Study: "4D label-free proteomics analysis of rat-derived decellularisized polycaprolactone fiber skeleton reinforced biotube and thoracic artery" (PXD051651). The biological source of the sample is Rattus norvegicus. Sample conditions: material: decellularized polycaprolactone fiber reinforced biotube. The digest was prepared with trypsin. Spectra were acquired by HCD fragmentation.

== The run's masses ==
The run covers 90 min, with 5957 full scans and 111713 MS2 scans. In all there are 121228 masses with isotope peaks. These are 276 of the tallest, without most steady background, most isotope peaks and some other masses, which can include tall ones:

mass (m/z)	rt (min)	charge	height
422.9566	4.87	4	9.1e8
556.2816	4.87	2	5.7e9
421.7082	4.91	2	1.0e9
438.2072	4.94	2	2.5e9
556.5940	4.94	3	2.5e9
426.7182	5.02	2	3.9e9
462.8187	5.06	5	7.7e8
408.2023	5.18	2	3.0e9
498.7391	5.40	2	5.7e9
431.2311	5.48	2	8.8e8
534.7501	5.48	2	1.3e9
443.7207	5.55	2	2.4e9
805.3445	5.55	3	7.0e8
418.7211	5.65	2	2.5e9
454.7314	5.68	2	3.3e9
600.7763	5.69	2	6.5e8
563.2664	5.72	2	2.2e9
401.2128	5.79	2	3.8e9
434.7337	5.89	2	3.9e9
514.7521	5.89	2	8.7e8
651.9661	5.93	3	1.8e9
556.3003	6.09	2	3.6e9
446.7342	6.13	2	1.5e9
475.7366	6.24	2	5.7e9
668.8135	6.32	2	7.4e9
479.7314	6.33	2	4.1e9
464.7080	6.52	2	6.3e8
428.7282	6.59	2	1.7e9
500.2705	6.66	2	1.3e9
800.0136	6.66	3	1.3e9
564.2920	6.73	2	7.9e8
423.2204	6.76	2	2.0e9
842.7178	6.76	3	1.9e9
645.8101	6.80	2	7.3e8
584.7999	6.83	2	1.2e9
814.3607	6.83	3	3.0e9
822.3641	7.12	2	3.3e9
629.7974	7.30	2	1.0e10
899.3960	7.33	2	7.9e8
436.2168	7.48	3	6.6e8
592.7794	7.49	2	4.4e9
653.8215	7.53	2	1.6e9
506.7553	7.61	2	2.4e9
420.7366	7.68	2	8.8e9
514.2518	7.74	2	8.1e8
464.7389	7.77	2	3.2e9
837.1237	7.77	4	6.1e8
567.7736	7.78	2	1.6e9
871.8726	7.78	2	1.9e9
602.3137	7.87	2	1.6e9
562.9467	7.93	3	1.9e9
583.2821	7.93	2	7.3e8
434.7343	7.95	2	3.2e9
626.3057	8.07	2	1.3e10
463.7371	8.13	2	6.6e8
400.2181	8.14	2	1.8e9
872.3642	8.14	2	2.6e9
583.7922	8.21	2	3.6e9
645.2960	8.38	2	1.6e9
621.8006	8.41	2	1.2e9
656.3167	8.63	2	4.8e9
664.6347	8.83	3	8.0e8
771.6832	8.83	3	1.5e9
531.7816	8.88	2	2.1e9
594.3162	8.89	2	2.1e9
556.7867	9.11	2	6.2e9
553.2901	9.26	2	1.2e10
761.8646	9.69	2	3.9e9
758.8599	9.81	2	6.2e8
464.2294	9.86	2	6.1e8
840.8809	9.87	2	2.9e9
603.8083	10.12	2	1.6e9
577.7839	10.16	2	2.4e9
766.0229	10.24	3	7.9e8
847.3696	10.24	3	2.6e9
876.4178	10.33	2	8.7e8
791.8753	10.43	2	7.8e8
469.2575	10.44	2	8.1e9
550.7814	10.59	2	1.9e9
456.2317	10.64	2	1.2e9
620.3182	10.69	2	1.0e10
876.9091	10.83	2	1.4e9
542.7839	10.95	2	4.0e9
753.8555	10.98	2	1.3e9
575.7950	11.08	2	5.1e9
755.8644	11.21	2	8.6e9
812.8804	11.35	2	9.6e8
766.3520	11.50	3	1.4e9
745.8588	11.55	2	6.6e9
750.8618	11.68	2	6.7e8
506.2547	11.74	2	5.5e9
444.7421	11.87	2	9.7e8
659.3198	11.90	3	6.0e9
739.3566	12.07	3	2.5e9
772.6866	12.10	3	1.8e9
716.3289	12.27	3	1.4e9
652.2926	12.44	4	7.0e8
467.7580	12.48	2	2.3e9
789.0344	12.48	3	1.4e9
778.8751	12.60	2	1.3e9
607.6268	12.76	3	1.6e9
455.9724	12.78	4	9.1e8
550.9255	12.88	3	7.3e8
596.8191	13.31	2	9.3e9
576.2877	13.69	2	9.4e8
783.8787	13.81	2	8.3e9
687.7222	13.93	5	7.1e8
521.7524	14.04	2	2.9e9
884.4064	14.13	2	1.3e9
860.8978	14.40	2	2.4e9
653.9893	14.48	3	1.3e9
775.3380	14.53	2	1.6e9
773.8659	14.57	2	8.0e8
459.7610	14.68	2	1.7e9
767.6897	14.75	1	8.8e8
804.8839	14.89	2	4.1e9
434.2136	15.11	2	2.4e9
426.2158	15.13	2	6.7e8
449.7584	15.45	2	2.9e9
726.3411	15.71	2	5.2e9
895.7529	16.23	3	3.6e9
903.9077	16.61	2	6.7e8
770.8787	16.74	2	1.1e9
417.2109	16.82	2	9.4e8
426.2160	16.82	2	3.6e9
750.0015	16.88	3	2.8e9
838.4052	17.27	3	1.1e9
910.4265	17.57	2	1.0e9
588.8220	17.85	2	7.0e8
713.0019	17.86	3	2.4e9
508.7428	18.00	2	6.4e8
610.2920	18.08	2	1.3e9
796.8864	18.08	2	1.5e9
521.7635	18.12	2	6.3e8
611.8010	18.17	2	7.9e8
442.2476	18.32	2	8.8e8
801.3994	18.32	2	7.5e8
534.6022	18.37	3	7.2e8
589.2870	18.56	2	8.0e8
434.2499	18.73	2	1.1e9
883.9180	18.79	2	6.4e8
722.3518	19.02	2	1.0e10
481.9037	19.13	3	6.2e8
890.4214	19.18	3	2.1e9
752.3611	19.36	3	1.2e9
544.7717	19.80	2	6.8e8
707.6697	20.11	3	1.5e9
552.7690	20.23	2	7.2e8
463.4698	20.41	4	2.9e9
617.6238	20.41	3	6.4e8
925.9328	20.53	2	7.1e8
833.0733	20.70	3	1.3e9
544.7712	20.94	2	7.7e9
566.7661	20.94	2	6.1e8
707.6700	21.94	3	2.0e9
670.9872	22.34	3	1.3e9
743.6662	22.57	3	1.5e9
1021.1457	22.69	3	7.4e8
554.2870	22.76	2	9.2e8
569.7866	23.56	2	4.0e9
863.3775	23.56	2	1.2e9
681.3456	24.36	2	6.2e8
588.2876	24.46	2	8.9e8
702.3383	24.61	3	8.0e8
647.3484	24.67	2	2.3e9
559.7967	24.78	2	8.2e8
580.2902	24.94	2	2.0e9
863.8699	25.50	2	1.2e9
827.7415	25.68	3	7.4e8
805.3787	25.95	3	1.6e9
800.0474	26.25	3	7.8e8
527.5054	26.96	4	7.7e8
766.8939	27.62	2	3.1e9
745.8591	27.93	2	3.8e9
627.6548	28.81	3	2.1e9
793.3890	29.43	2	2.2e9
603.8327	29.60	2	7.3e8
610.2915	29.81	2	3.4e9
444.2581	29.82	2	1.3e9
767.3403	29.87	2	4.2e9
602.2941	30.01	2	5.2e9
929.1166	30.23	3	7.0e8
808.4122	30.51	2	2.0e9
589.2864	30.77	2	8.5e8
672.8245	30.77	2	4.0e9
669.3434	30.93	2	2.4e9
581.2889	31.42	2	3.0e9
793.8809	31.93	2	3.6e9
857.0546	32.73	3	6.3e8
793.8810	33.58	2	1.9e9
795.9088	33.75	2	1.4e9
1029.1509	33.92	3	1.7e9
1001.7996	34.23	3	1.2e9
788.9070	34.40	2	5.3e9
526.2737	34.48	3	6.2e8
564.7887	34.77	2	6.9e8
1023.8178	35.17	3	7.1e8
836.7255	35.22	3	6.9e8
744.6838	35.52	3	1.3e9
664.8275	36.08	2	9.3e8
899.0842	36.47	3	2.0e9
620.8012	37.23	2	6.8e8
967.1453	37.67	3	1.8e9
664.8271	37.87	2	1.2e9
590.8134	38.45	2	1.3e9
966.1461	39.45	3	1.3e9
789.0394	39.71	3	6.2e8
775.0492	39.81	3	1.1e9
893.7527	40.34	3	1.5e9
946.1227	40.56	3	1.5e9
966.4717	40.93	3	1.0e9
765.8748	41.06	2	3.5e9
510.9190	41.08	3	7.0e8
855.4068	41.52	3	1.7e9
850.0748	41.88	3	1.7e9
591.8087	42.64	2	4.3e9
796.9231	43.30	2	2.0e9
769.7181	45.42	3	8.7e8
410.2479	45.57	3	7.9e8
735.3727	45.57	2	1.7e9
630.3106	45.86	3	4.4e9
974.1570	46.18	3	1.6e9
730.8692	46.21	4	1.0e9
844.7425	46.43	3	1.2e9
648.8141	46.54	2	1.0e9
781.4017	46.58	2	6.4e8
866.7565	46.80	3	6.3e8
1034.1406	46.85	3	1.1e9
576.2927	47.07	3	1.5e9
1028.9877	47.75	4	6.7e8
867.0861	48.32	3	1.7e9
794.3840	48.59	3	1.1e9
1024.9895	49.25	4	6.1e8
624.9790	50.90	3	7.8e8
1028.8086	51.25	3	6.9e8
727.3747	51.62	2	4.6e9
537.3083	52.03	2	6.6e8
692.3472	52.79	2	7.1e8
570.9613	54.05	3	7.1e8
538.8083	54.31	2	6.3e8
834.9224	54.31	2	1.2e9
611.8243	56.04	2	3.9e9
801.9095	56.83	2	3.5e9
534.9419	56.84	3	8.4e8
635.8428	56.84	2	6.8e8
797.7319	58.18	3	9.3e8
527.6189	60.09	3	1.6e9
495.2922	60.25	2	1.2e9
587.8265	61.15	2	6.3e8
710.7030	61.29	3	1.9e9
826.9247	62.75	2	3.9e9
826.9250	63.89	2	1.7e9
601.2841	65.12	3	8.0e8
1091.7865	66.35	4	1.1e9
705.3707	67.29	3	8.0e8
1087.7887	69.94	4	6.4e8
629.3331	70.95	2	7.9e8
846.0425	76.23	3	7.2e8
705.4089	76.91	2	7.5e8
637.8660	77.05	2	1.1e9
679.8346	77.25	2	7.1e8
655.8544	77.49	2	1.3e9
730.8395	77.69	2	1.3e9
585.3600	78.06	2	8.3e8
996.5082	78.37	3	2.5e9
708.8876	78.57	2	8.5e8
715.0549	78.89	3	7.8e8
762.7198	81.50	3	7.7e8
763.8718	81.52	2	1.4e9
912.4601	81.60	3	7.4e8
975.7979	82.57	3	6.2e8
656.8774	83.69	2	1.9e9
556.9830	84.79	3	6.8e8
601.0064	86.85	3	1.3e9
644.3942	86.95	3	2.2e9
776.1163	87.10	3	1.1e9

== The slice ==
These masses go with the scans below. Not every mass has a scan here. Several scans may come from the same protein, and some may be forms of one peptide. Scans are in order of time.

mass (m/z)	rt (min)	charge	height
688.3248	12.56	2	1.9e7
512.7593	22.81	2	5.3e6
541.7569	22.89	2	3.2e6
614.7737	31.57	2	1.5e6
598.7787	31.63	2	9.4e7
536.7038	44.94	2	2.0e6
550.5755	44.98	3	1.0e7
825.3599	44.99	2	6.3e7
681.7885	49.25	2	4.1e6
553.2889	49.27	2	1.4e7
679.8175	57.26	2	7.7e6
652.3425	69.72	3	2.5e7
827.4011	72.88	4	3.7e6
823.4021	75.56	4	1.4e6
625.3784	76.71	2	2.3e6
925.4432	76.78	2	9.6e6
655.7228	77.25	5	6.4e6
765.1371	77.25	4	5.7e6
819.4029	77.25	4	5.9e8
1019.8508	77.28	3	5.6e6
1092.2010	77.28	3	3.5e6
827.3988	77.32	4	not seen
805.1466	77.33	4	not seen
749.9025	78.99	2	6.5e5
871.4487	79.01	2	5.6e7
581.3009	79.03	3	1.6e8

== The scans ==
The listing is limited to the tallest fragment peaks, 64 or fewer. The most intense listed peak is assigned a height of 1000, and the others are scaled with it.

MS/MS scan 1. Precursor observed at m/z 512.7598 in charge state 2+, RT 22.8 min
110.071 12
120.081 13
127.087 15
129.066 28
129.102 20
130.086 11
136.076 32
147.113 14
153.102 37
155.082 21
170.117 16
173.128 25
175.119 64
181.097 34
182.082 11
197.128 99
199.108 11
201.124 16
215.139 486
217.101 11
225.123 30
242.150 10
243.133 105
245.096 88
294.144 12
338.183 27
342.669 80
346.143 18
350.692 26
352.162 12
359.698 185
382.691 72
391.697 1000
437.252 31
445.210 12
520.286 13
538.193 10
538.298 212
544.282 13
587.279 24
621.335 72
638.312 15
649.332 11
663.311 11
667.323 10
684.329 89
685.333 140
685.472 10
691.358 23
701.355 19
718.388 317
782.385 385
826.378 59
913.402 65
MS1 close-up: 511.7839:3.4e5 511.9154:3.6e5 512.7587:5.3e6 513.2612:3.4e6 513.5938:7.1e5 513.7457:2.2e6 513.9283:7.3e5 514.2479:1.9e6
Marked peaks:
175.119	y1 +R
338.183	y2 +Y
437.252	y3 +V
538.298	y4 +T
685.333	y5 +M[Oxidation]
782.385	y6 +P
391.697	y6++
243.133	b2 +EI
520.286	y4-H2O
621.335	y5-CH4SO
667.323	y5-H2O
718.388	y6-CH4SO
359.698	y6-CH4SO++
382.691	y6-H2O++
225.123	b2-H2O
215.139	a2
173.128	int. TV-CO
201.124	int. TV
217.101	int. PM[Oxidation]-CO
245.096	int. PM[Oxidation]
346.143	int. PM[Oxidation]T
445.210	int. PM[Oxidation]TV
136.076	immonium Y
Proposed peptide: EIPM[Oxidation]TVYR (confident)
From: a variant or close relative of Periostin (Postn, A0A8I6AHK0)

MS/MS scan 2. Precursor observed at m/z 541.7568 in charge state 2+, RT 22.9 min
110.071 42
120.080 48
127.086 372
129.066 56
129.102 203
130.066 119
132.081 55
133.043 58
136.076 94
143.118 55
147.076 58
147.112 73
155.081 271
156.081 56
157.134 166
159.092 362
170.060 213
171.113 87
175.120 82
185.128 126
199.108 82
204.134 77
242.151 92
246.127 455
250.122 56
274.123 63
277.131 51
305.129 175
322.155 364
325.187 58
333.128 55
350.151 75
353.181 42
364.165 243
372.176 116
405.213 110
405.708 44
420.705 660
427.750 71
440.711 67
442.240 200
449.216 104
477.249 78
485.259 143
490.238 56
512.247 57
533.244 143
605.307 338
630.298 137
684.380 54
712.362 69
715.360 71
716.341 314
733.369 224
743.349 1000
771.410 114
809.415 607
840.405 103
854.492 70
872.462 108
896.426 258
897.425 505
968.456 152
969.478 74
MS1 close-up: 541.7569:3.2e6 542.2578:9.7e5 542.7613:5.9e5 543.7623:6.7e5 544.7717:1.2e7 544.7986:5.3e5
Marked peaks:
147.112	y1 +K
204.134	y2 +G
364.165	y3 +C[Carbamidomethyl]
477.249	y4 +I
605.307	y6 +GA
733.369	y7 +Q
896.426	y8 +Y
350.151	b2 +WY
129.102	y1-H2O
716.341	y7-NH3
322.155	a2
533.244	parent-NH3++
242.151	int. GAI
133.043	immonium C(cam)
136.076	immonium Y
159.092	immonium W
Proposed peptide: WYQGAIC[Carbamidomethyl]GK (confident)
From: Periostin (Postn, A0A8I6AHK0)

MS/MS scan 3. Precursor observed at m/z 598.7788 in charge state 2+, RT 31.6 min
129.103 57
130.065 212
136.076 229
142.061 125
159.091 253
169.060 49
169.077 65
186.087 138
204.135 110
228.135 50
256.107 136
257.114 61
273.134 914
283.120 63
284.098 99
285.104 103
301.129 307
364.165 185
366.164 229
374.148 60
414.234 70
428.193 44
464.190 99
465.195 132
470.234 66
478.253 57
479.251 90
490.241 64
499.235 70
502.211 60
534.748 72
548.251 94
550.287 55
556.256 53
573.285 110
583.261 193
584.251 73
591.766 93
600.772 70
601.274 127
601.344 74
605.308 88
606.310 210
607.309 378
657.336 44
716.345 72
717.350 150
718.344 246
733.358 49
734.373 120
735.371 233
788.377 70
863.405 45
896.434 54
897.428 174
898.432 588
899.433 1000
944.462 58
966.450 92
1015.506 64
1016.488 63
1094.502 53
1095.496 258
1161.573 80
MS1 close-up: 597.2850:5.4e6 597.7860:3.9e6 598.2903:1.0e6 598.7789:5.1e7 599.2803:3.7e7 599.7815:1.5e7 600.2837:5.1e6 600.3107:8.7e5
Against scan 2, the neutral mass is about 114.04 Da heavier. Recurring here: scan 2's y2, y3, y6, y7 and y8. Shifted by that mass: that scan's b2 to 464.190 (b3 here).
Marked peaks:
204.135	y2 +GK
364.165	y3 +C[Carbamidomethyl]
605.308	y6 +GAI
733.358	y7 +Q
896.434	y8 +Y
301.129	b2 +NW
464.190	b3 +Y
129.103	y1-H2O
716.345	y7-NH3
283.120	b2-H2O
284.098	b2-NH3
273.134	a2
136.076	immonium Y
159.091	immonium W
Proposed peptide: NWYQGAIC[Carbamidomethyl]GK (confident)
From: Periostin (Postn, A0A8I6AHK0)

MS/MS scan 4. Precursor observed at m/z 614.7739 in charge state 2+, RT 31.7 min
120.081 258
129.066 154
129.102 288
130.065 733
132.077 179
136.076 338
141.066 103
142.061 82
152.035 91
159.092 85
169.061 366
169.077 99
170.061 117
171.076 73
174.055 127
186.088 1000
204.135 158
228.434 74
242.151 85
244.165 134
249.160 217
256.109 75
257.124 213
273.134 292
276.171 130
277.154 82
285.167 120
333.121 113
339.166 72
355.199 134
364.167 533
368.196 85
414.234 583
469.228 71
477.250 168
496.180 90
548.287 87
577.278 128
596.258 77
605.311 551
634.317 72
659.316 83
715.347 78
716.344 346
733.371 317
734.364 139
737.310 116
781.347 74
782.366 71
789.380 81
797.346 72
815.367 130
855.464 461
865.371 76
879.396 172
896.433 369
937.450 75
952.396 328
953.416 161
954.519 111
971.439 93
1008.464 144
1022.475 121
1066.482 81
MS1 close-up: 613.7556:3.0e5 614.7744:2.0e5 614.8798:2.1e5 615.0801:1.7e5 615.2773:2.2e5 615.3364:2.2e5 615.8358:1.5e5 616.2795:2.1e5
Against scan 3, this peptide measures about 31.99 Da heavier. The peaks in common include that scan's y2, y3, y6, y7 and y8. Moved by the same mass: scan 3's b2 to 333.121, b3 to 496.180.
Marked peaks:
204.135	y2 +GK
364.167	y3 +C[Carbamidomethyl]
477.250	y4 +I
548.287	y5 +A
605.311	y6 +G
733.371	y7 +Q
896.433	y8 +Y
333.121	b2 +NW[Dioxidation]
496.180	b3 +Y
129.102	y1-H2O
716.344	y7-NH3
242.151	int. GAI
257.124	int. QGA
136.076	immonium Y
159.092	immonium W
Proposed peptide: NW[Dioxidation]YQGAIC[Carbamidomethyl]GK (fairly confident)
From: Periostin (Postn, A0A8I6AHK0)

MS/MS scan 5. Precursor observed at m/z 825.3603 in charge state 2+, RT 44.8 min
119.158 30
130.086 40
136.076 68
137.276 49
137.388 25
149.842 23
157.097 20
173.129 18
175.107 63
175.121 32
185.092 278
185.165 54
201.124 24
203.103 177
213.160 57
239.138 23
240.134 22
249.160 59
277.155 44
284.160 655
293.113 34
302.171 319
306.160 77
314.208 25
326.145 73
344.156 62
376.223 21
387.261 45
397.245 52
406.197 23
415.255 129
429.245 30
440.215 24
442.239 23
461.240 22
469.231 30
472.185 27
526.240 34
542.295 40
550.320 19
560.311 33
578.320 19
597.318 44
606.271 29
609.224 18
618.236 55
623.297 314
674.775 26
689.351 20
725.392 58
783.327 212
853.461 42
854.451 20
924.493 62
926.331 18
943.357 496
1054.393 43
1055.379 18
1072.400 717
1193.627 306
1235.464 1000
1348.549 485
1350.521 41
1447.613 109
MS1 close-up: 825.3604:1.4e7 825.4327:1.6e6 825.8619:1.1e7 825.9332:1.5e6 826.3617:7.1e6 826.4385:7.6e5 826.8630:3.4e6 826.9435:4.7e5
Marked peaks:
175.121	y1 +R
306.160	y2 +M
526.240	y4 +GY
623.297	y5 +P
783.327	y6 +C[Carbamidomethyl]
943.357	y7 +C[Carbamidomethyl]
472.185	y7++
1072.400	y8 +E
1235.464	y9 +Y
618.236	y9++
1348.549	y10 +L
674.775	y10++
1447.613	y11 +V
203.103	b2 +TT
302.171	b3 +V
415.255	b4 +L
578.320	b5 +Y
606.271	y5-NH3
926.331	y7-NH3
1054.393	y8-H2O
1055.379	y8-NH3
609.224	y9-H2O++
185.092	b2-H2O
284.160	b3-H2O
397.245	b4-H2O
560.311	b5-H2O
689.351	b6-H2O
175.107	a2
387.261	a4
550.320	a5
173.129	int. TV-CO
185.165	int. VL-CO
201.124	int. TV
213.160	int. VL
249.160	int. LY-CO
277.155	int. LY
293.113	int. YE
314.208	int. TVL
376.223	int. VLY
406.197	int. LYE
136.076	immonium Y
Proposed peptide: TTVLYEC[Carbamidomethyl]C[Carbamidomethyl]PGYMR (confident)
From: Periostin (Postn, A0A8I6AHK0)

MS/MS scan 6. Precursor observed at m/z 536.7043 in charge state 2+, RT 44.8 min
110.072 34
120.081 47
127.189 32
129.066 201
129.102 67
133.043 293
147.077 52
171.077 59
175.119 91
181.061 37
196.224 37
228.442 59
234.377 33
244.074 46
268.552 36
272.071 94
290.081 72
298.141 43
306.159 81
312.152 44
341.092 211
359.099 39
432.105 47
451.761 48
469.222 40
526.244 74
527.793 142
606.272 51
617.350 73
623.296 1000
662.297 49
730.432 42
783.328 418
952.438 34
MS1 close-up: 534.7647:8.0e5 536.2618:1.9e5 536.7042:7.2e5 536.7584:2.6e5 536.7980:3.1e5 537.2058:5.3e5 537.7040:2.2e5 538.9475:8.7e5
Compared with scan 5, the neutral mass is about 577.31 Da lighter. The peaks in common include scan 5's y1, y2, y4, y5 and y6.
Marked peaks:
175.119	y1 +R
306.159	y2 +M
469.222	y3 +Y
526.244	y4 +G
623.296	y5 +P
312.152	y5++
783.328	y6 +C[Carbamidomethyl]
290.081	b2 +EC[Carbamidomethyl]
606.272	y5-NH3
272.071	b2-H2O
432.105	b3-H2O
133.043	immonium C(cam)
Proposed peptide: EC[Carbamidomethyl]C[Carbamidomethyl]PGYMR (confident)
From: Periostin (Postn, A0A8I6AHK0)

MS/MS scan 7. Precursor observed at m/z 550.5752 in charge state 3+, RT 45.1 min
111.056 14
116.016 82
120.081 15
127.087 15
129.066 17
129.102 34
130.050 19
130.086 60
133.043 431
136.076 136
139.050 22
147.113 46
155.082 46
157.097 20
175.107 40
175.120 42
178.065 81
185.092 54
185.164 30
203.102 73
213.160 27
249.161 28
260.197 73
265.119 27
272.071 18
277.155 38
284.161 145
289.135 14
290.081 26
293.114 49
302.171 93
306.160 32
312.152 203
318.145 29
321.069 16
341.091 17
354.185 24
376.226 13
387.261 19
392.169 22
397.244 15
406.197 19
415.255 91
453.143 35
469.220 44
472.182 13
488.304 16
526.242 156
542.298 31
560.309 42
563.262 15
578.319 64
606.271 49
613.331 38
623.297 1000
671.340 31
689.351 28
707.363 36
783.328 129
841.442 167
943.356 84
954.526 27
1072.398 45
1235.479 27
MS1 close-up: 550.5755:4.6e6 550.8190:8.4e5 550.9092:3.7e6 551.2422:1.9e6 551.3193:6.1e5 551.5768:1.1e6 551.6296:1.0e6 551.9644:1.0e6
The same neutral mass as scan 5, in a different charge state and at about the same time. The peaks in common include that scan's y1, y2, y4, y5, y6, y7, y7++ and y8.
Marked peaks:
175.120	y1 +R
306.160	y2 +M
469.220	y3 +Y
526.242	y4 +G
623.297	y5 +P
312.152	y5++
783.328	y6 +C[Carbamidomethyl]
392.169	y6++
943.356	y7 +C[Carbamidomethyl]
472.182	y7++
1072.398	y8 +E
203.102	b2 +TT
302.171	b3 +V
415.255	b4 +L
578.319	b5 +Y
707.363	b6 +E
289.135	y2-NH3
606.271	y5-NH3
185.092	b2-H2O
284.161	b3-H2O
397.244	b4-H2O
560.309	b5-H2O
689.351	b6-H2O
175.107	a2
387.261	a4
127.087	int. PG-CO
155.082	int. PG
185.164	int. VL-CO
213.160	int. VL
249.161	int. LY-CO
265.119	int. YE-CO
272.071	int. EC[Carbamidomethyl]-H2O
277.155	int. LY
290.081	int. EC[Carbamidomethyl]
293.114	int. YE
318.145	int. PGY
321.069	int. C[Carbamidomethyl]C[Carbamidomethyl]
376.226	int. VLY
406.197	int. LYE
453.143	int. YEC[Carbamidomethyl]
133.043	immonium C(cam)
136.076	immonium Y
Proposed peptide: TTVLYEC[Carbamidomethyl]C[Carbamidomethyl]PGYMR (confident)
From: Periostin (Postn, A0A8I6AHK0)

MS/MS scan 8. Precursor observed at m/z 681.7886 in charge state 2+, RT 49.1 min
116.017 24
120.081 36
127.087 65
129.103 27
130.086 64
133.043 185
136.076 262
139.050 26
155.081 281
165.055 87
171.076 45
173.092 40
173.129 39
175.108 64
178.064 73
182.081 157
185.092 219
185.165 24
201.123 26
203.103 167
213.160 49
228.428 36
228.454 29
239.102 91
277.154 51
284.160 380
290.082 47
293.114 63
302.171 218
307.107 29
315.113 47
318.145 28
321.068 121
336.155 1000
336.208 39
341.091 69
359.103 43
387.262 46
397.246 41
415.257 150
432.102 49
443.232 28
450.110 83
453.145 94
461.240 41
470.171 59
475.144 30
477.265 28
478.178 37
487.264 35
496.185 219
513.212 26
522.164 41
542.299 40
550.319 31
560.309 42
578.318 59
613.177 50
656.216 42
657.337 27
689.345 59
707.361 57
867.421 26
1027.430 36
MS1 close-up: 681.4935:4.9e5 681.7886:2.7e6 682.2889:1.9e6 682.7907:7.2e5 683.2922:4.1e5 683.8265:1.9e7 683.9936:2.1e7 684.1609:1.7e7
Relative to scan 7, this peptide measures about 287.14 Da lighter. Recurring here: scan 7's b2, b3, b4, b5 and b6. Shifted by that mass: scan 7's y3 to 182.081 (y1 here), y4 to 239.102 (y2 here), y5 to 336.155 (y3 here), y6 to 496.185 (y4 here), y7 to 656.216 (y5 here).
Marked peaks:
182.081	y1 +Y
239.102	y2 +G
336.155	y3 +P
496.185	y4 +C[Carbamidomethyl]
656.216	y5 +C[Carbamidomethyl]
203.103	b2 +TT
302.171	b3 +V
415.257	b4 +L
578.318	b5 +Y
707.361	b6 +E
1027.430	b8 +C[Carbamidomethyl]C[Carbamidomethyl]
318.145	y3-H2O
478.178	y4-H2O
185.092	b2-H2O
284.160	b3-H2O
397.246	b4-H2O
560.309	b5-H2O
689.345	b6-H2O
175.108	a2
387.262	a4
127.087	int. PG-CO
155.081	int. PG
173.129	int. TV-CO
185.165	int. VL-CO
201.123	int. TV
213.160	int. VL
277.154	int. LY
290.082	int. EC[Carbamidomethyl]
293.114	int. YE
315.113	int. C[Carbamidomethyl]PG
321.068	int. C[Carbamidomethyl]C[Carbamidomethyl]
432.102	int. EC[Carbamidomethyl]C[Carbamidomethyl]-H2O
450.110	int. EC[Carbamidomethyl]C[Carbamidomethyl]
453.145	int. YEC[Carbamidomethyl]
475.144	int. C[Carbamidomethyl]C[Carbamidomethyl]PG
613.177	int. YEC[Carbamidomethyl]C[Carbamidomethyl]
133.043	immonium C(cam)
136.076	immonium Y
Proposed peptide: TTVLYEC[Carbamidomethyl]C[Carbamidomethyl]PGY (confident)
From: Periostin (Postn, A0A8I6AHK0)

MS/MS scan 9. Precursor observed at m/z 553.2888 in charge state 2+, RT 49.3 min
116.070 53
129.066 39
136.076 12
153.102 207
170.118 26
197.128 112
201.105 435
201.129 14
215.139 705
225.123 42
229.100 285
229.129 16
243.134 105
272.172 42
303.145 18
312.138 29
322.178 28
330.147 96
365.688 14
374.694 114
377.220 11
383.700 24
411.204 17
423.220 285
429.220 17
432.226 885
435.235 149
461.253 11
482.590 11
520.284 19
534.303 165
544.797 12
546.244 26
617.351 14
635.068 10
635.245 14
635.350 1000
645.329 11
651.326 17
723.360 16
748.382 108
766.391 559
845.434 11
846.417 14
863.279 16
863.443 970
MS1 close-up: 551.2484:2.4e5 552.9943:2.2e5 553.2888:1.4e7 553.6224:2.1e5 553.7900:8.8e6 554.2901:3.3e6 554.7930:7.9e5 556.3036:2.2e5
Compared with scan 1, this peptide measures about 81.06 Da heavier. The peaks in common include scan 1's b2. Moved by the same mass, divided by the ion's charge: scan 1's y5 to 766.391 (y6 here), y6 to 863.443 (y7 here), y6++ to 432.226 (y7++ here).
Marked peaks:
116.070	y1 +P
272.172	y2 +R
435.235	y3 +Y
534.303	y4 +V
635.350	y5 +T
766.391	y6 +M
383.700	y6++
863.443	y7 +P
432.226	y7++
243.134	b2 +EI
748.382	y6-H2O
374.694	y6-H2O++
845.434	y7-H2O
846.417	y7-NH3
423.220	y7-H2O++
225.123	b2-H2O
322.178	b3-H2O
215.139	a2
201.105	int. PM-CO
229.100	int. PM
312.138	int. PMT-H2O
330.147	int. PMT
520.284	int. TVYR
136.076	immonium Y
Proposed peptide: EIPMTVYRP (confident)
From: a variant or close relative of Periostin (Postn, A0A8I6AHK0)

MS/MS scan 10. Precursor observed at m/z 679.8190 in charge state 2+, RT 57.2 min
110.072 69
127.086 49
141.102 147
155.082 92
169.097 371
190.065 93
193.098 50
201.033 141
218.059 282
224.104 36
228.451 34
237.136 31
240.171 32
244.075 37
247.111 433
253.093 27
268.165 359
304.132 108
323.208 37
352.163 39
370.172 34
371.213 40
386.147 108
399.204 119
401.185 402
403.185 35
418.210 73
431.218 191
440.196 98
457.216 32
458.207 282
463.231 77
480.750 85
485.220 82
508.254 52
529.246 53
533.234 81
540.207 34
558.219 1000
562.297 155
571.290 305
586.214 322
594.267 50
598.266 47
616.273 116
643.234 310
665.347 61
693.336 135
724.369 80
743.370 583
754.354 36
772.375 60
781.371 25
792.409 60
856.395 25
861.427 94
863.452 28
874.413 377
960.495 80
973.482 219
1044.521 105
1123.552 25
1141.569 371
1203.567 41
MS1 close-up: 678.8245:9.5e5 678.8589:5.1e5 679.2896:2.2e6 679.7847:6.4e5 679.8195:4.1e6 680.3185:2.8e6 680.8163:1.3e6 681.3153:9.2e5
Marked peaks:
418.210	y3 +HVY
533.234	y4 +D
743.370	y6 +PI
874.413	y7 +M
973.482	y8 +V
1044.521	y9 +A
1141.569	y10 +P
571.290	y10++
218.059	b2 +GC[Carbamidomethyl]
386.147	b4 +PA
485.220	b5 +V
856.395	y7-H2O
1123.552	y10-H2O
190.065	a2
268.165	int. PAV
352.163	int. DHV
399.204	int. PAVM
463.231	int. PIDH
562.297	int. PIDHV
110.072	immonium H
Proposed peptide: GC[Carbamidomethyl]PAVMPIDHVY (fairly confident)
From: Periostin (Postn, A0A8I6AHK0)

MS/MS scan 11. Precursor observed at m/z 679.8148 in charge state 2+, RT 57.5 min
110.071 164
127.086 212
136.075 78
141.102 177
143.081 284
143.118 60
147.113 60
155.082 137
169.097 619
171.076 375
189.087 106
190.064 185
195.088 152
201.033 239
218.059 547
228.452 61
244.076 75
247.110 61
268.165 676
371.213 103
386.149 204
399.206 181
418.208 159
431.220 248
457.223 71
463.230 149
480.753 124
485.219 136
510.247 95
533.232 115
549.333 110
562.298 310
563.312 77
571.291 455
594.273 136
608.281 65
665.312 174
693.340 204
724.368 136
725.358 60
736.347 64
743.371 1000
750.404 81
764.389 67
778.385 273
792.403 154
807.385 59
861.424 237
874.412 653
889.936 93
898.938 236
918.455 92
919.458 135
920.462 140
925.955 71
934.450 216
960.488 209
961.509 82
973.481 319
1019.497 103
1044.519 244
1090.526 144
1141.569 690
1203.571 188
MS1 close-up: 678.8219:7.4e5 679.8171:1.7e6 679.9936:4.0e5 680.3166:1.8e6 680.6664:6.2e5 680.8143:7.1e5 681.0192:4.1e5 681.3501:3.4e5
Same precursor as scan 10 and at about the same time. The peaks in common include scan 10's y3, y4, y6, y7, y8, y9, y10 and y10++.
Marked peaks:
418.208	y3 +HVY
533.232	y4 +D
743.371	y6 +PI
874.412	y7 +M
973.481	y8 +V
1044.519	y9 +A
1141.569	y10 +P
571.291	y10++
218.059	b2 +GC[Carbamidomethyl]
386.149	b4 +PA
485.219	b5 +V
725.358	y6-H2O
190.064	a2
457.223	a5
268.165	int. PAV
399.206	int. PAVM
463.230	int. PIDH
562.298	int. PIDHV
110.071	immonium H
136.075	immonium Y
Proposed peptide: GC[Carbamidomethyl]PAVMPIDHVY (confident)
From: Periostin (Postn, A0A8I6AHK0)

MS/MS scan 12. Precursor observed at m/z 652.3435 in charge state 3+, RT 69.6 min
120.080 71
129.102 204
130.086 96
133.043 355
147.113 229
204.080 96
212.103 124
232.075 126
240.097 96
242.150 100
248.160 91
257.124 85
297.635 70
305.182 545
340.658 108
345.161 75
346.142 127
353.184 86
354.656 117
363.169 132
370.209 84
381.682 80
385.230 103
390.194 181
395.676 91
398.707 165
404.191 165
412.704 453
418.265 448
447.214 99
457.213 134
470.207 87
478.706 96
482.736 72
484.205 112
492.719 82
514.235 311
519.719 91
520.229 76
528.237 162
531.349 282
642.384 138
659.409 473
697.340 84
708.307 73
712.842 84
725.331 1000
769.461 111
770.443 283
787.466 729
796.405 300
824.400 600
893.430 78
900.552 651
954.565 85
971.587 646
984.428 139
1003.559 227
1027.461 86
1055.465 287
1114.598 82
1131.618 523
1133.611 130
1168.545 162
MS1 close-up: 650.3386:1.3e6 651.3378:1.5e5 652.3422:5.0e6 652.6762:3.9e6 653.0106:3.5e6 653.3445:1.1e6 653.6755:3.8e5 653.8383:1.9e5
Marked peaks:
147.113	y1 +K
248.160	y2 +T
305.182	y3 +G
418.265	y4 +L
531.349	y5 +I
659.409	y6 +Q
787.466	y7 +Q
900.552	y8 +L
971.587	y9 +A
1131.618	y10 +C[Carbamidomethyl]
457.213	b4
514.235	b5 +G
725.331	b7 +PN
363.169	b7++
824.400	b8 +V
412.704	b8++
984.428	b9 +C[Carbamidomethyl]
492.719	b9++
1055.465	b10 +A
528.237	b10++
1168.545	b11 +L
712.842	b13++ +QQ
129.102	y1-H2O
130.086	y1-NH3
642.384	y6-NH3
769.461	y7-H2O
770.443	y7-NH3
385.230	y7-H2O++
954.565	y9-NH3
1114.598	y10-NH3
297.635	b6-NH3++
708.307	b7-NH3
354.656	b7-NH3++
404.191	b8-NH3++
484.205	b9-NH3++
519.719	b10-NH3++
697.340	a7
796.405	a8
204.080	int. C[Carbamidomethyl]A-CO
212.103	int. PN
232.075	int. C[Carbamidomethyl]A
242.150	int. LQ
257.124	int. QQ
345.161	int. C[Carbamidomethyl]AL
370.209	int. LQQ
133.043	immonium C(cam)
Proposed peptide: GRDQGPNVC[Carbamidomethyl]ALQQILGTK (confident)
From: Periostin (Postn, A0A8I6AHK0)

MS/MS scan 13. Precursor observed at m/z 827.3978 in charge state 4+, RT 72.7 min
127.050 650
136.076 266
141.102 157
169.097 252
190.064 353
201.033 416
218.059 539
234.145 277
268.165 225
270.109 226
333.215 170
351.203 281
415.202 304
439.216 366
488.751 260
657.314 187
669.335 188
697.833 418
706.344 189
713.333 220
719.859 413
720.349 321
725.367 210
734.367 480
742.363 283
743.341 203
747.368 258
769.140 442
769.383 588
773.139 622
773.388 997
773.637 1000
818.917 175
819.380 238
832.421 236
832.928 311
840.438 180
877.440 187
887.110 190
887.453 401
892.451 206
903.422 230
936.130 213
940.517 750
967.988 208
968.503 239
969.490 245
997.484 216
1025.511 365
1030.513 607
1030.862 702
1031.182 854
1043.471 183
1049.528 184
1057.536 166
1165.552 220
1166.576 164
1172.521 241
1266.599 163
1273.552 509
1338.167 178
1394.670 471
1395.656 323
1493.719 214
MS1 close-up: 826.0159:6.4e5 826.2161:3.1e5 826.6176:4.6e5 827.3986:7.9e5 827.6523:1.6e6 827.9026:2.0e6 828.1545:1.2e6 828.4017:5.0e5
Marked peaks:
234.145	y2 +SK
333.215	y3 +V
1165.552	y10
1266.599	y11 +T
1394.670	y13 +GA
697.833	y13++
1493.719	y14 +V
747.368	y14++
832.421	y16++ +GI
967.988	y19++ +GTL
1049.528	y20++ +Y
1338.167	y25++
892.451	y25+++
1030.513	y29+++
773.139	y29++++
218.059	b2 +GC[Carbamidomethyl]
190.064	a2
268.165	int. PAV
415.202	int. PAVM[Oxidation]
136.076	immonium Y
773.388	y29++++ iso1
773.637	y29++++ iso2
832.928	y16++ iso1
Proposed peptide: GC[Carbamidomethyl]PAVM[Oxidation]P[Oxidation]IDHVYGTLGIVGATTTQHYSDVSK (doubtful) or GC[Carbamidomethyl]P[Oxidation]AVM[Oxidation]PIDHVYGTLGIVGATTTQHYSDVSK (doubtful) or GC[Carbamidomethyl]P[Oxidation]AVMP[Oxidation]IDHVYGTLGIVGATTTQHYSDVSK (doubtful)
From: Periostin (Postn, A0A8I6AHK0), if the peptide is right

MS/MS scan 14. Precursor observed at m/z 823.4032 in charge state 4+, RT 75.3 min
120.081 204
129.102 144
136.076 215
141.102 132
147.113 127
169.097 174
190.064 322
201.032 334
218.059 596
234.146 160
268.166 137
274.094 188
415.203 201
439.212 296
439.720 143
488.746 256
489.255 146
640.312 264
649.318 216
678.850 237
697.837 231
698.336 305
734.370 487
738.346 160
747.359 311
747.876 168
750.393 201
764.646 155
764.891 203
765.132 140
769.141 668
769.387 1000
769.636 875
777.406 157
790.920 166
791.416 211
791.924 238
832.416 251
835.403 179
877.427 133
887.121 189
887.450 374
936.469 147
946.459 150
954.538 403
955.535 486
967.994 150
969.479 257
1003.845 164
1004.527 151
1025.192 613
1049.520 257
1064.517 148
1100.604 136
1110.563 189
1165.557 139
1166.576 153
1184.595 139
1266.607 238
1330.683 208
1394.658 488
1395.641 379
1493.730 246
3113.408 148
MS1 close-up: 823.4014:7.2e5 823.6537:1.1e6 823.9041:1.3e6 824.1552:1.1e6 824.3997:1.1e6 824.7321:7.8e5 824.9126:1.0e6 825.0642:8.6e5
Marked peaks:
147.113	y1 +K
234.146	y2 +S
698.336	y6
835.403	y7 +H
1064.517	y9 +TQ
1165.557	y10 +T
1266.607	y11 +T
1394.658	y13 +GA
697.837	y13++
1493.730	y14 +V
747.359	y14++
832.416	y16++ +GI
967.994	y19++ +GTL
1049.520	y20++ +Y
887.121	y25+++
1025.192	y29+++
769.141	y29++++
218.059	b2 +GC[Carbamidomethyl]
129.102	y1-H2O
738.346	y14-H2O++
1395.641	b13-H2O
190.064	a2
268.166	int. PAV
415.203	int. PAVM[Oxidation]
136.076	immonium Y
769.387	y29++++ iso1
769.636	y29++++ iso2
887.450	y25+++ iso1
Proposed peptide: GC[Carbamidomethyl]PAVM[Oxidation]PIDHVYGTLGIVGATTTQHYSDVSK (fairly confident)
From: Periostin (Postn, A0A8I6AHK0)

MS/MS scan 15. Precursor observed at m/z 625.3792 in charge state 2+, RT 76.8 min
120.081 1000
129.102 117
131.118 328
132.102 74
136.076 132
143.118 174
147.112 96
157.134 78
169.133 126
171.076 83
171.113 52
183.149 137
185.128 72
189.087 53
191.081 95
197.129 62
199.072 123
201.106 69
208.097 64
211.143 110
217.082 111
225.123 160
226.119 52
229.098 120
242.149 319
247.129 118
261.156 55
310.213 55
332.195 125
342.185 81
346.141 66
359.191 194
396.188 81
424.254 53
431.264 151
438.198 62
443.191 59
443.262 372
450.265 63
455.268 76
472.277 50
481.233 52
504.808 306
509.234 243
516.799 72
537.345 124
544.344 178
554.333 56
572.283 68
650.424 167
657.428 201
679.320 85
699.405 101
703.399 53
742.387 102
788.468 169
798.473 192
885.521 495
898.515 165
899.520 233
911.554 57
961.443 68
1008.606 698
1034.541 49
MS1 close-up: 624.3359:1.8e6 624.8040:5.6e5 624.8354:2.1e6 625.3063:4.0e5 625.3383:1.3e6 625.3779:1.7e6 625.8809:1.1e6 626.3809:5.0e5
Marked peaks:
147.112	y1 +K
359.191	y3 +PD
472.277	y4 +L
699.405	y6 +NL
798.473	y7 +V
911.554	y8 +I
1008.606	y9 +P
504.808	y9++
242.149	b2 +LQ
129.102	y1-H2O
225.123	b2-NH3
310.213	int. PIV
424.254	int. PIVN
650.424	int. PIVNLL
Proposed peptide: LQPIVNLLPDK (confident)
From: Regulator of MON1-CCZ1 complex (Rmc1, Q5PPI8)

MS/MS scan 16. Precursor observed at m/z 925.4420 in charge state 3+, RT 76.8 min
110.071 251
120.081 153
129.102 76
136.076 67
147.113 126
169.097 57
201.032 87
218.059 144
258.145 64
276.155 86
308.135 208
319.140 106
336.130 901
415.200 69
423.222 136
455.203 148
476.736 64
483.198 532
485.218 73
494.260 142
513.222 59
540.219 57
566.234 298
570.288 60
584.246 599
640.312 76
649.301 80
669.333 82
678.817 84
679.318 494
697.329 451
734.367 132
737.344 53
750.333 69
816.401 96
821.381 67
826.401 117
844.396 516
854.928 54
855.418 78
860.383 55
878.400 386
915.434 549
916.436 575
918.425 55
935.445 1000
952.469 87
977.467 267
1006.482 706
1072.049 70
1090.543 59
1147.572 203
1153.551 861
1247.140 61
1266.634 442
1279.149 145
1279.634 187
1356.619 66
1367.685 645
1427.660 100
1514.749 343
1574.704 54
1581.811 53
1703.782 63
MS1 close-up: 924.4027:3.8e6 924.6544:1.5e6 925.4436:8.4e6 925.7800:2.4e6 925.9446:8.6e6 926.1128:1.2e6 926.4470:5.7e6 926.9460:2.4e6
Compared with scan 14, this peptide measures about 516.28 Da lighter. Recurring here: that scan's b2. Moved by the same mass: scan 14's y11 to 750.333 (y6 here), y14 to 977.467 (y9 here).
Marked peaks:
319.140	y2 +HY
649.301	y5 +TTQ
750.333	y6 +T
821.381	y7 +A
878.400	y8 +G
977.467	y9 +V
1090.543	y10 +I
1147.572	y11 +G
1581.811	y15
1072.049	y20++
1279.149	y24++
218.059	b2 +GC[Carbamidomethyl]
485.218	b5 +PAV
1356.619	b12
678.817	b12++
860.383	y8-H2O
1247.140	y24-CH4SO++
110.071	immonium H
136.076	immonium Y
Proposed peptide: GC[Carbamidomethyl]PAVM[Oxidation]PIDHVYGTLGIVGATTTQHY (leaning) or GC[Carbamidomethyl]P[Oxidation]AVMPIDHVYGTLGIVGATTTQHY (doubtful) or GC[Carbamidomethyl]PAVMP[Oxidation]IDHVYGTLGIVGATTTQHY (doubtful)
From: Periostin (Postn, A0A8I6AHK0)

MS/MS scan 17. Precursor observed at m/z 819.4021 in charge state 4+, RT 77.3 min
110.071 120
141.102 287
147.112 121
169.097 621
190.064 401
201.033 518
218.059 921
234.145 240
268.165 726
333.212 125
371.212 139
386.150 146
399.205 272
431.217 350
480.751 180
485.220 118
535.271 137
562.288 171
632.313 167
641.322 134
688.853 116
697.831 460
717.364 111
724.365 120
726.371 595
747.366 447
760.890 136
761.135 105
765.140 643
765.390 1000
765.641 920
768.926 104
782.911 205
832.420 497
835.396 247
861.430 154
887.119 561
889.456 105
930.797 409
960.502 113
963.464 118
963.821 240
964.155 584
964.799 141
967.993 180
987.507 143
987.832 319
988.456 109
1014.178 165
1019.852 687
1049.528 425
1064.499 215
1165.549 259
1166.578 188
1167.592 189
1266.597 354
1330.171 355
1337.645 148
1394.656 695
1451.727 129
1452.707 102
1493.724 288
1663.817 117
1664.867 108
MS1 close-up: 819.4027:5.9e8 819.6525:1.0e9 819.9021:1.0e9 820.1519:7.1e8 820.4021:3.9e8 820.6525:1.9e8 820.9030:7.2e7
Compared with scan 14, the neutral mass is about 16.00 Da lighter. The peaks in common include scan 14's y13, y13++, y14, y14++, y16++, y19++, y20++ and y25+++. Shifted by that mass, divided by the ion's charge: that scan's y29+++ to 1019.852, y29++++ to 765.140.
Marked peaks:
147.112	y1 +K
234.145	y2 +S
333.212	y3 +V
535.271	y5 +SD
835.396	y7 +HY
1064.499	y9 +TQ
1165.549	y10 +T
1266.597	y11 +T
1337.645	y12 +A
1394.656	y13 +G
697.831	y13++
1493.724	y14 +V
747.366	y14++
1663.817	y16 +GI
832.420	y16++
967.993	y19++ +GTL
1049.528	y20++ +Y
1167.592	y22++ +HV
1330.171	y25++ +PID
887.119	y25+++
930.797	y26+++ +M
963.821	y27+++ +V
987.507	y28+++ +A
1019.852	y29+++ +P
765.140	y29++++
218.059	b2 +GC[Carbamidomethyl]
386.150	b4 +PA
485.220	b5 +V
431.217	y4-NH3
190.064	a2
141.102	int. PA-CO
169.097	int. PA
268.165	int. PAV
399.205	int. PAVM
110.071	immonium H
765.390	y29++++ iso1
765.641	y29++++ iso2
964.155	y27+++ iso1
Proposed peptide: GC[Carbamidomethyl]PAVMPIDHVYGTLGIVGATTTQHYSDVSK (confident)
From: Periostin (Postn, A0A8I6AHK0)

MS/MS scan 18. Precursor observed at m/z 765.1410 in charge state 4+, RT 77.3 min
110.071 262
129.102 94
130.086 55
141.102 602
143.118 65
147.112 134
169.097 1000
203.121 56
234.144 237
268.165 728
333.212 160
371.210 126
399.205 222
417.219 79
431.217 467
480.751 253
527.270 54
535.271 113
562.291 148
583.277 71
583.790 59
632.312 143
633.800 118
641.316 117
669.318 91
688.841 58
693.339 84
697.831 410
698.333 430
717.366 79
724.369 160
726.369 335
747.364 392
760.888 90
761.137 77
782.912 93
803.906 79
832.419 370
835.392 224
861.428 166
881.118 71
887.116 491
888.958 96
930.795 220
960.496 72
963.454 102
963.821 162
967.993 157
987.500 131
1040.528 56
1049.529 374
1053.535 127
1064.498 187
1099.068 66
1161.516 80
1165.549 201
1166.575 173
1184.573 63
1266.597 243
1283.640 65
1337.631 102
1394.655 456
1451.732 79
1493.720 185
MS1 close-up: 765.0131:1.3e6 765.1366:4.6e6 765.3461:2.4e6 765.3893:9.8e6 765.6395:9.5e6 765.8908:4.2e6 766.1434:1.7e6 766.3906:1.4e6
Compared with scan 17, the neutral mass is about 217.04 Da lighter. The two peak together, so the shorter may have broken off the longer in the ion source. Recurring here: scan 17's y14++, y16++, y19++, y20++, y25+++, y26+++, y27+++ and y28+++.
Marked peaks:
147.112	y1 +K
234.144	y2 +S
333.212	y3 +V
535.271	y5 +SD
698.333	y6 +Y
835.392	y7 +H
963.454	y8 +Q
1064.498	y9 +T
1165.549	y10 +T
583.277	y10++
1266.597	y11 +T
633.800	y11++
1337.631	y12 +A
669.318	y12++
1394.655	y13 +G
697.831	y13++
1493.720	y14 +V
747.364	y14++
803.906	y15++ +I
832.419	y16++ +G
888.958	y17++ +L
967.993	y19++ +GT
1049.529	y20++ +Y
1099.068	y21++ +V
887.116	y25+++
930.795	y26+++ +M
963.821	y27+++ +V
987.500	y28+++ +A
169.097	b2 +PA
268.165	b3 +V
399.205	b4 +M
724.369	b7 +PID
861.428	b8 +H
431.217	b8++
960.496	b9 +V
480.751	b9++
641.316	b12++ +YGT
1451.732	b14 +LG
726.369	b14++
782.912	b15++ +I
129.102	y1-H2O
130.086	y1-NH3
1040.528	y20-H2O++
632.312	b12-H2O++
717.366	b14-H2O++
141.102	a2
371.210	a4
760.888	parent-NH3++++
110.071	immonium H
761.137	parent-NH3++++ iso1
Proposed peptide: PAVMPIDHVYGTLGIVGATTTQHYSDVSK (confident)
From: Periostin (Postn, A0A8I6AHK0)

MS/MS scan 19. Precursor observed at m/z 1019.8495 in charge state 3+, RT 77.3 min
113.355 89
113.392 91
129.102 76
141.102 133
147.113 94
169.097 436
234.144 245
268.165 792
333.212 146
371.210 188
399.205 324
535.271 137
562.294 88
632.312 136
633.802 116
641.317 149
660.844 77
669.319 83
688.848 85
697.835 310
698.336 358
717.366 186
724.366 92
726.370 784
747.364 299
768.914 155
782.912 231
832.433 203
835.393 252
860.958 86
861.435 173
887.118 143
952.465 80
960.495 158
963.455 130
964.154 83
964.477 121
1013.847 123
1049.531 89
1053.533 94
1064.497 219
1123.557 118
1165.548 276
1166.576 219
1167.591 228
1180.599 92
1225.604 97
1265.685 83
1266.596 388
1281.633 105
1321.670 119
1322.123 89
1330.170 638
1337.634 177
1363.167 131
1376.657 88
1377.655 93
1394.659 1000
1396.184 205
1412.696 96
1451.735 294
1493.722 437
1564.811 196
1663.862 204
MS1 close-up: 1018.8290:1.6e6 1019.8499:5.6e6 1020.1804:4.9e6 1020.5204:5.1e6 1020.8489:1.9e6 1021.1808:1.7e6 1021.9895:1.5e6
Same neutral mass as scan 18, in a different charge state and at about the same time. Recurring here: that scan's y11++, y12, y12++, y13, y13++, y14, y14++ and y20++.
Marked peaks:
147.113	y1 +K
234.144	y2 +S
333.212	y3 +V
535.271	y5 +SD
698.336	y6 +Y
835.393	y7 +H
963.455	y8 +Q
1064.497	y9 +T
1165.548	y10 +T
1266.596	y11 +T
633.802	y11++
1337.634	y12 +A
669.319	y12++
1394.659	y13 +G
697.835	y13++
1493.722	y14 +V
747.364	y14++
1049.531	y20++
1167.591	y22++ +HV
1330.170	y25++ +PID
169.097	b2 +PA
268.165	b3 +V
399.205	b4 +M
724.366	b7 +PID
861.435	b8 +H
960.495	b9 +V
1123.557	b10 +Y
1281.633	b12 +GT
641.317	b12++
1451.735	b14 +LG
726.370	b14++
1564.811	b15 +I
782.912	b15++
860.958	b17++ +VG
1363.167	b26++
1412.696	b27++ +V
129.102	y1-H2O
632.312	b12-H2O++
688.848	b13-H2O++
717.366	b14-H2O++
141.102	a2
371.210	a4
1013.847	parent-H2O+++
562.294	int. PIDHV
Proposed peptide: PAVMPIDHVYGTLGIVGATTTQHYSDVSK (confident)
From: Periostin (Postn, A0A8I6AHK0)

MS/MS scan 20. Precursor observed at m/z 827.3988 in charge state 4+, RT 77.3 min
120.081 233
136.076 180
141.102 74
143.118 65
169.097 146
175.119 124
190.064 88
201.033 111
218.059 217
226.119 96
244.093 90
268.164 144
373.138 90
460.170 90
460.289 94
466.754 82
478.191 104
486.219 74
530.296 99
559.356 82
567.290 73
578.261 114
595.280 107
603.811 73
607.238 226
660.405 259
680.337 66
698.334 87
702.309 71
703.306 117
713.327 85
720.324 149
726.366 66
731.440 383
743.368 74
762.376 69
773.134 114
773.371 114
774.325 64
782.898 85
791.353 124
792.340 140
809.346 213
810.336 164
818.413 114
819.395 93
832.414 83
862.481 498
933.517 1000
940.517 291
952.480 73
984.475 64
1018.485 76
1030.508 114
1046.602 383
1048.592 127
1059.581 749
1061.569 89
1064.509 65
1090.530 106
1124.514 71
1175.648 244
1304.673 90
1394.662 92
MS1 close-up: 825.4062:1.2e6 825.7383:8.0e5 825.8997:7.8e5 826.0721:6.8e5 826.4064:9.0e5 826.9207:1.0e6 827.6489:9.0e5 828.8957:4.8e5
Marked peaks: -
Proposed peptide: no reliable match

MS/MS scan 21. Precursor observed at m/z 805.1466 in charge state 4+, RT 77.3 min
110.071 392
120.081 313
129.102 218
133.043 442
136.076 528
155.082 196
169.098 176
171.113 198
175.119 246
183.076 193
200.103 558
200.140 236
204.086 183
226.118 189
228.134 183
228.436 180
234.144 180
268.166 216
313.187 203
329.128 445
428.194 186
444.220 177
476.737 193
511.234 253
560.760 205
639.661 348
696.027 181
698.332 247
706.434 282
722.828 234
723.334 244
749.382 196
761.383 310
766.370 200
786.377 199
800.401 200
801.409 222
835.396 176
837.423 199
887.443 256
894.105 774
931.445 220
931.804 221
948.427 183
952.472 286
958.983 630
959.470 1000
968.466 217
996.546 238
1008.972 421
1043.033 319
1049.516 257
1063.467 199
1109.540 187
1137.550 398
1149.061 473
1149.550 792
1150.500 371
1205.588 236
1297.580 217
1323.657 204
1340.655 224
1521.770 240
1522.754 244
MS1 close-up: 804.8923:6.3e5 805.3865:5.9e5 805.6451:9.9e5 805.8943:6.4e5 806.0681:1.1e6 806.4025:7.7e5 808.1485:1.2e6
Relative to scan 17, this peptide measures about 57.02 Da lighter. Recurring here: that scan's y2, y7 and y20++. Moved by the same mass: scan 17's b4 to 329.128 (b3 here), b5 to 428.194 (b4 here).
Marked peaks:
234.144	y2 +SK
698.332	y6
835.396	y7 +H
1049.516	y20++
329.128	b3 +C[Carbamidomethyl]PA
428.194	b4 +V
511.234	b9++
560.760	b10++ +V
129.102	y1-H2O
958.983	y19-H2O++
959.470	y19-NH3++
133.043	a1
228.134	int. VGA
268.166	int. PAV
110.071	immonium H
136.076	immonium Y
Proposed peptide: C[Carbamidomethyl]PAVMPIDHVYGTLGIVGATTTQHYSDVSK (tentative)
From: Periostin (Postn, A0A8I6AHK0), if the peptide is right

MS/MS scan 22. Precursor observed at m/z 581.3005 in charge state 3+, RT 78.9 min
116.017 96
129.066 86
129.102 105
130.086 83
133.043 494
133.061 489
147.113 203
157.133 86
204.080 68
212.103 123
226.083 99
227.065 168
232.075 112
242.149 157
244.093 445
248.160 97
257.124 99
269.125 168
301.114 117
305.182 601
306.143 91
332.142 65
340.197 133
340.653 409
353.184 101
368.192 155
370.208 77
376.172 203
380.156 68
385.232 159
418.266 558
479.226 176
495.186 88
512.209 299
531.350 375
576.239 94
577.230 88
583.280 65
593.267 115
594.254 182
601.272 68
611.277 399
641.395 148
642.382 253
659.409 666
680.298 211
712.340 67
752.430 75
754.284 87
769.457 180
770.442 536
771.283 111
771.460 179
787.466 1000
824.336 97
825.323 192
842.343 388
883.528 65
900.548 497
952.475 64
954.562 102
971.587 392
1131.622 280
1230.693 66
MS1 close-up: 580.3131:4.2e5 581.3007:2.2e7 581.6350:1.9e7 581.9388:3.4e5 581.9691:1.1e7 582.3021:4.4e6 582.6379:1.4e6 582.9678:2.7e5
Against scan 12, this peptide measures about 213.13 Da lighter. Shared peaks include scan 12's y3, y4, y5, y6, y7, y8, y9 and y10. Moved by the same mass: that scan's b5 to 301.114 (b3 here), b7 to 512.209 (b5 here), b8 to 611.277 (b6 here), b10 to 842.343 (b8 here).
Marked peaks:
147.113	y1 +K
248.160	y2 +T
305.182	y3 +G
418.266	y4 +L
531.350	y5 +I
659.409	y6 +Q
787.466	y7 +Q
900.548	y8 +L
971.587	y9 +A
1131.622	y10 +C[Carbamidomethyl]
1230.693	y11 +V
244.093	b2 +DQ
301.114	b3 +G
512.209	b5 +PN
611.277	b6 +V
842.343	b8 +C[Carbamidomethyl]A
129.102	y1-H2O
130.086	y1-NH3
641.395	y6-H2O
642.382	y6-NH3
769.457	y7-H2O
770.442	y7-NH3
385.232	y7-H2O++
883.528	y8-NH3
954.562	y9-NH3
226.083	b2-H2O
227.065	b2-NH3
380.156	b4-H2O
495.186	b5-NH3
593.267	b6-H2O
594.254	b6-NH3
754.284	b7-NH3
824.336	b8-H2O
825.323	b8-NH3
583.280	a6
204.080	int. C[Carbamidomethyl]A-CO
212.103	int. PN
232.075	int. C[Carbamidomethyl]A
242.149	int. LQ
257.124	int. QQ
269.125	int. GPN
368.192	int. GPNV
370.208	int. LQQ
133.043	immonium C(cam)
Proposed peptide: DQGPNVC[Carbamidomethyl]ALQQILGTK (confident)
From: Periostin (Postn, A0A8I6AHK0)

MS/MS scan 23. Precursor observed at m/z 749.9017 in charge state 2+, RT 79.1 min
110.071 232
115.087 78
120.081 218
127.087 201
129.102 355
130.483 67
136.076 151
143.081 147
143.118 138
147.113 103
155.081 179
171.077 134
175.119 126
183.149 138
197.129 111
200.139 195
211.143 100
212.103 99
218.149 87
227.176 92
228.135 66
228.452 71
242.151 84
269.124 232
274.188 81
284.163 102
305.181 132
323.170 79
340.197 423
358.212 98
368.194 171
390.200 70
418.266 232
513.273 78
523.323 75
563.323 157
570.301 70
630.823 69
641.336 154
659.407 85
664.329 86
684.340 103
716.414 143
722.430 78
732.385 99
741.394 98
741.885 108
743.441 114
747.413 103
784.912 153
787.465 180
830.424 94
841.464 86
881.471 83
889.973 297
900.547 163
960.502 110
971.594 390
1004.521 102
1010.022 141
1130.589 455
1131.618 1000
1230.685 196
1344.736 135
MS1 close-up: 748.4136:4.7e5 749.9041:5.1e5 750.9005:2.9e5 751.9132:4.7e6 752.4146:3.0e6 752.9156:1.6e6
Compared with scan 22, the neutral mass is about 243.09 Da lighter. The peaks in common include scan 22's y3, y4, y6, y7, y8, y9, y10 and y11. Moved by the same mass: scan 22's b5 to 269.124 (b3 here), b6 to 368.194 (b4 here).
Marked peaks:
147.113	y1 +K
305.181	y3 +GT
418.266	y4 +L
659.407	y6 +QI
787.465	y7 +Q
900.547	y8 +L
971.594	y9 +A
1131.618	y10 +C[Carbamidomethyl]
1230.685	y11 +V
1344.736	y12 +N
155.081	b2 +GP
269.124	b3 +N
368.194	b4 +V
129.102	y1-H2O
127.087	a2
340.197	a4
741.394	parent-NH3++
Proposed peptide: GPNVC[Carbamidomethyl]ALQQILGTK (confident)
From: Periostin (Postn, A0A8I6AHK0)

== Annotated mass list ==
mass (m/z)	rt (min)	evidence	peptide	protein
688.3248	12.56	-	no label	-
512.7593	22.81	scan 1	EIPM[Oxidation]TVYR	a variant or close relative of Postn
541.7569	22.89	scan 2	WYQGAIC[Carbamidomethyl]GK	Postn
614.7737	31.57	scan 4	NW[Dioxidation]YQGAIC[Carbamidomethyl]GK	Postn
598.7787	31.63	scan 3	NWYQGAIC[Carbamidomethyl]GK	Postn
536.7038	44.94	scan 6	EC[Carbamidomethyl]C[Carbamidomethyl]PGYMR	Postn
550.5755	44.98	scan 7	TTVLYEC[Carbamidomethyl]C[Carbamidomethyl]PGYMR	Postn
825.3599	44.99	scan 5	TTVLYEC[Carbamidomethyl]C[Carbamidomethyl]PGYMR	Postn
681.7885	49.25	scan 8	TTVLYEC[Carbamidomethyl]C[Carbamidomethyl]PGY	Postn
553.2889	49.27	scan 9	EIPMTVYRP	a variant or close relative of Postn
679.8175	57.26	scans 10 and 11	GC[Carbamidomethyl]PAVMPIDHVY	Postn
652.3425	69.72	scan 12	GRDQGPNVC[Carbamidomethyl]ALQQILGTK	Postn
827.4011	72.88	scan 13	GC[Carbamidomethyl]PAVM[Oxidation]P[Oxidation]IDHVYGTLGIVGATTTQHYSDVSK (only a guess)	Postn, if the peptide is right
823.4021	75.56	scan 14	GC[Carbamidomethyl]PAVM[Oxidation]PIDHVYGTLGIVGATTTQHYSDVSK	Postn
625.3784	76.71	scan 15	LQPIVNLLPDK	Rmc1
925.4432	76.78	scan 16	GC[Carbamidomethyl]PAVM[Oxidation]PIDHVYGTLGIVGATTTQHY (site uncertain)	Postn
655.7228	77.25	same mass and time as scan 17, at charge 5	GC[Carbamidomethyl]PAVMPIDHVYGTLGIVGATTTQHYSDVSK	Postn
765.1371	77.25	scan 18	PAVMPIDHVYGTLGIVGATTTQHYSDVSK	Postn
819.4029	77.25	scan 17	GC[Carbamidomethyl]PAVMPIDHVYGTLGIVGATTTQHYSDVSK	Postn
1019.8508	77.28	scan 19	PAVMPIDHVYGTLGIVGATTTQHYSDVSK	Postn
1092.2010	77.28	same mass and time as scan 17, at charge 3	GC[Carbamidomethyl]PAVMPIDHVYGTLGIVGATTTQHYSDVSK	Postn
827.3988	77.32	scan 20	no label	-
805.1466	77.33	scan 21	C[Carbamidomethyl]PAVMPIDHVYGTLGIVGATTTQHYSDVSK (uncertain)	Postn, if the peptide is right
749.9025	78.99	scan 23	GPNVC[Carbamidomethyl]ALQQILGTK	Postn
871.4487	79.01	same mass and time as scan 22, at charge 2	DQGPNVC[Carbamidomethyl]ALQQILGTK	Postn
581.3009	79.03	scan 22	DQGPNVC[Carbamidomethyl]ALQQILGTK	Postn

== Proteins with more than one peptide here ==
- Scans 1, 2, 3, 4, 5, 6, 7, 8, 9, 10, 11, 12, 14, 16, 17, 18, 19, 22 and 23: 14 peptides of Periostin (Postn, A0A8I6AHK0) or of its close relatives. Scans 13 and 21 may belong here too.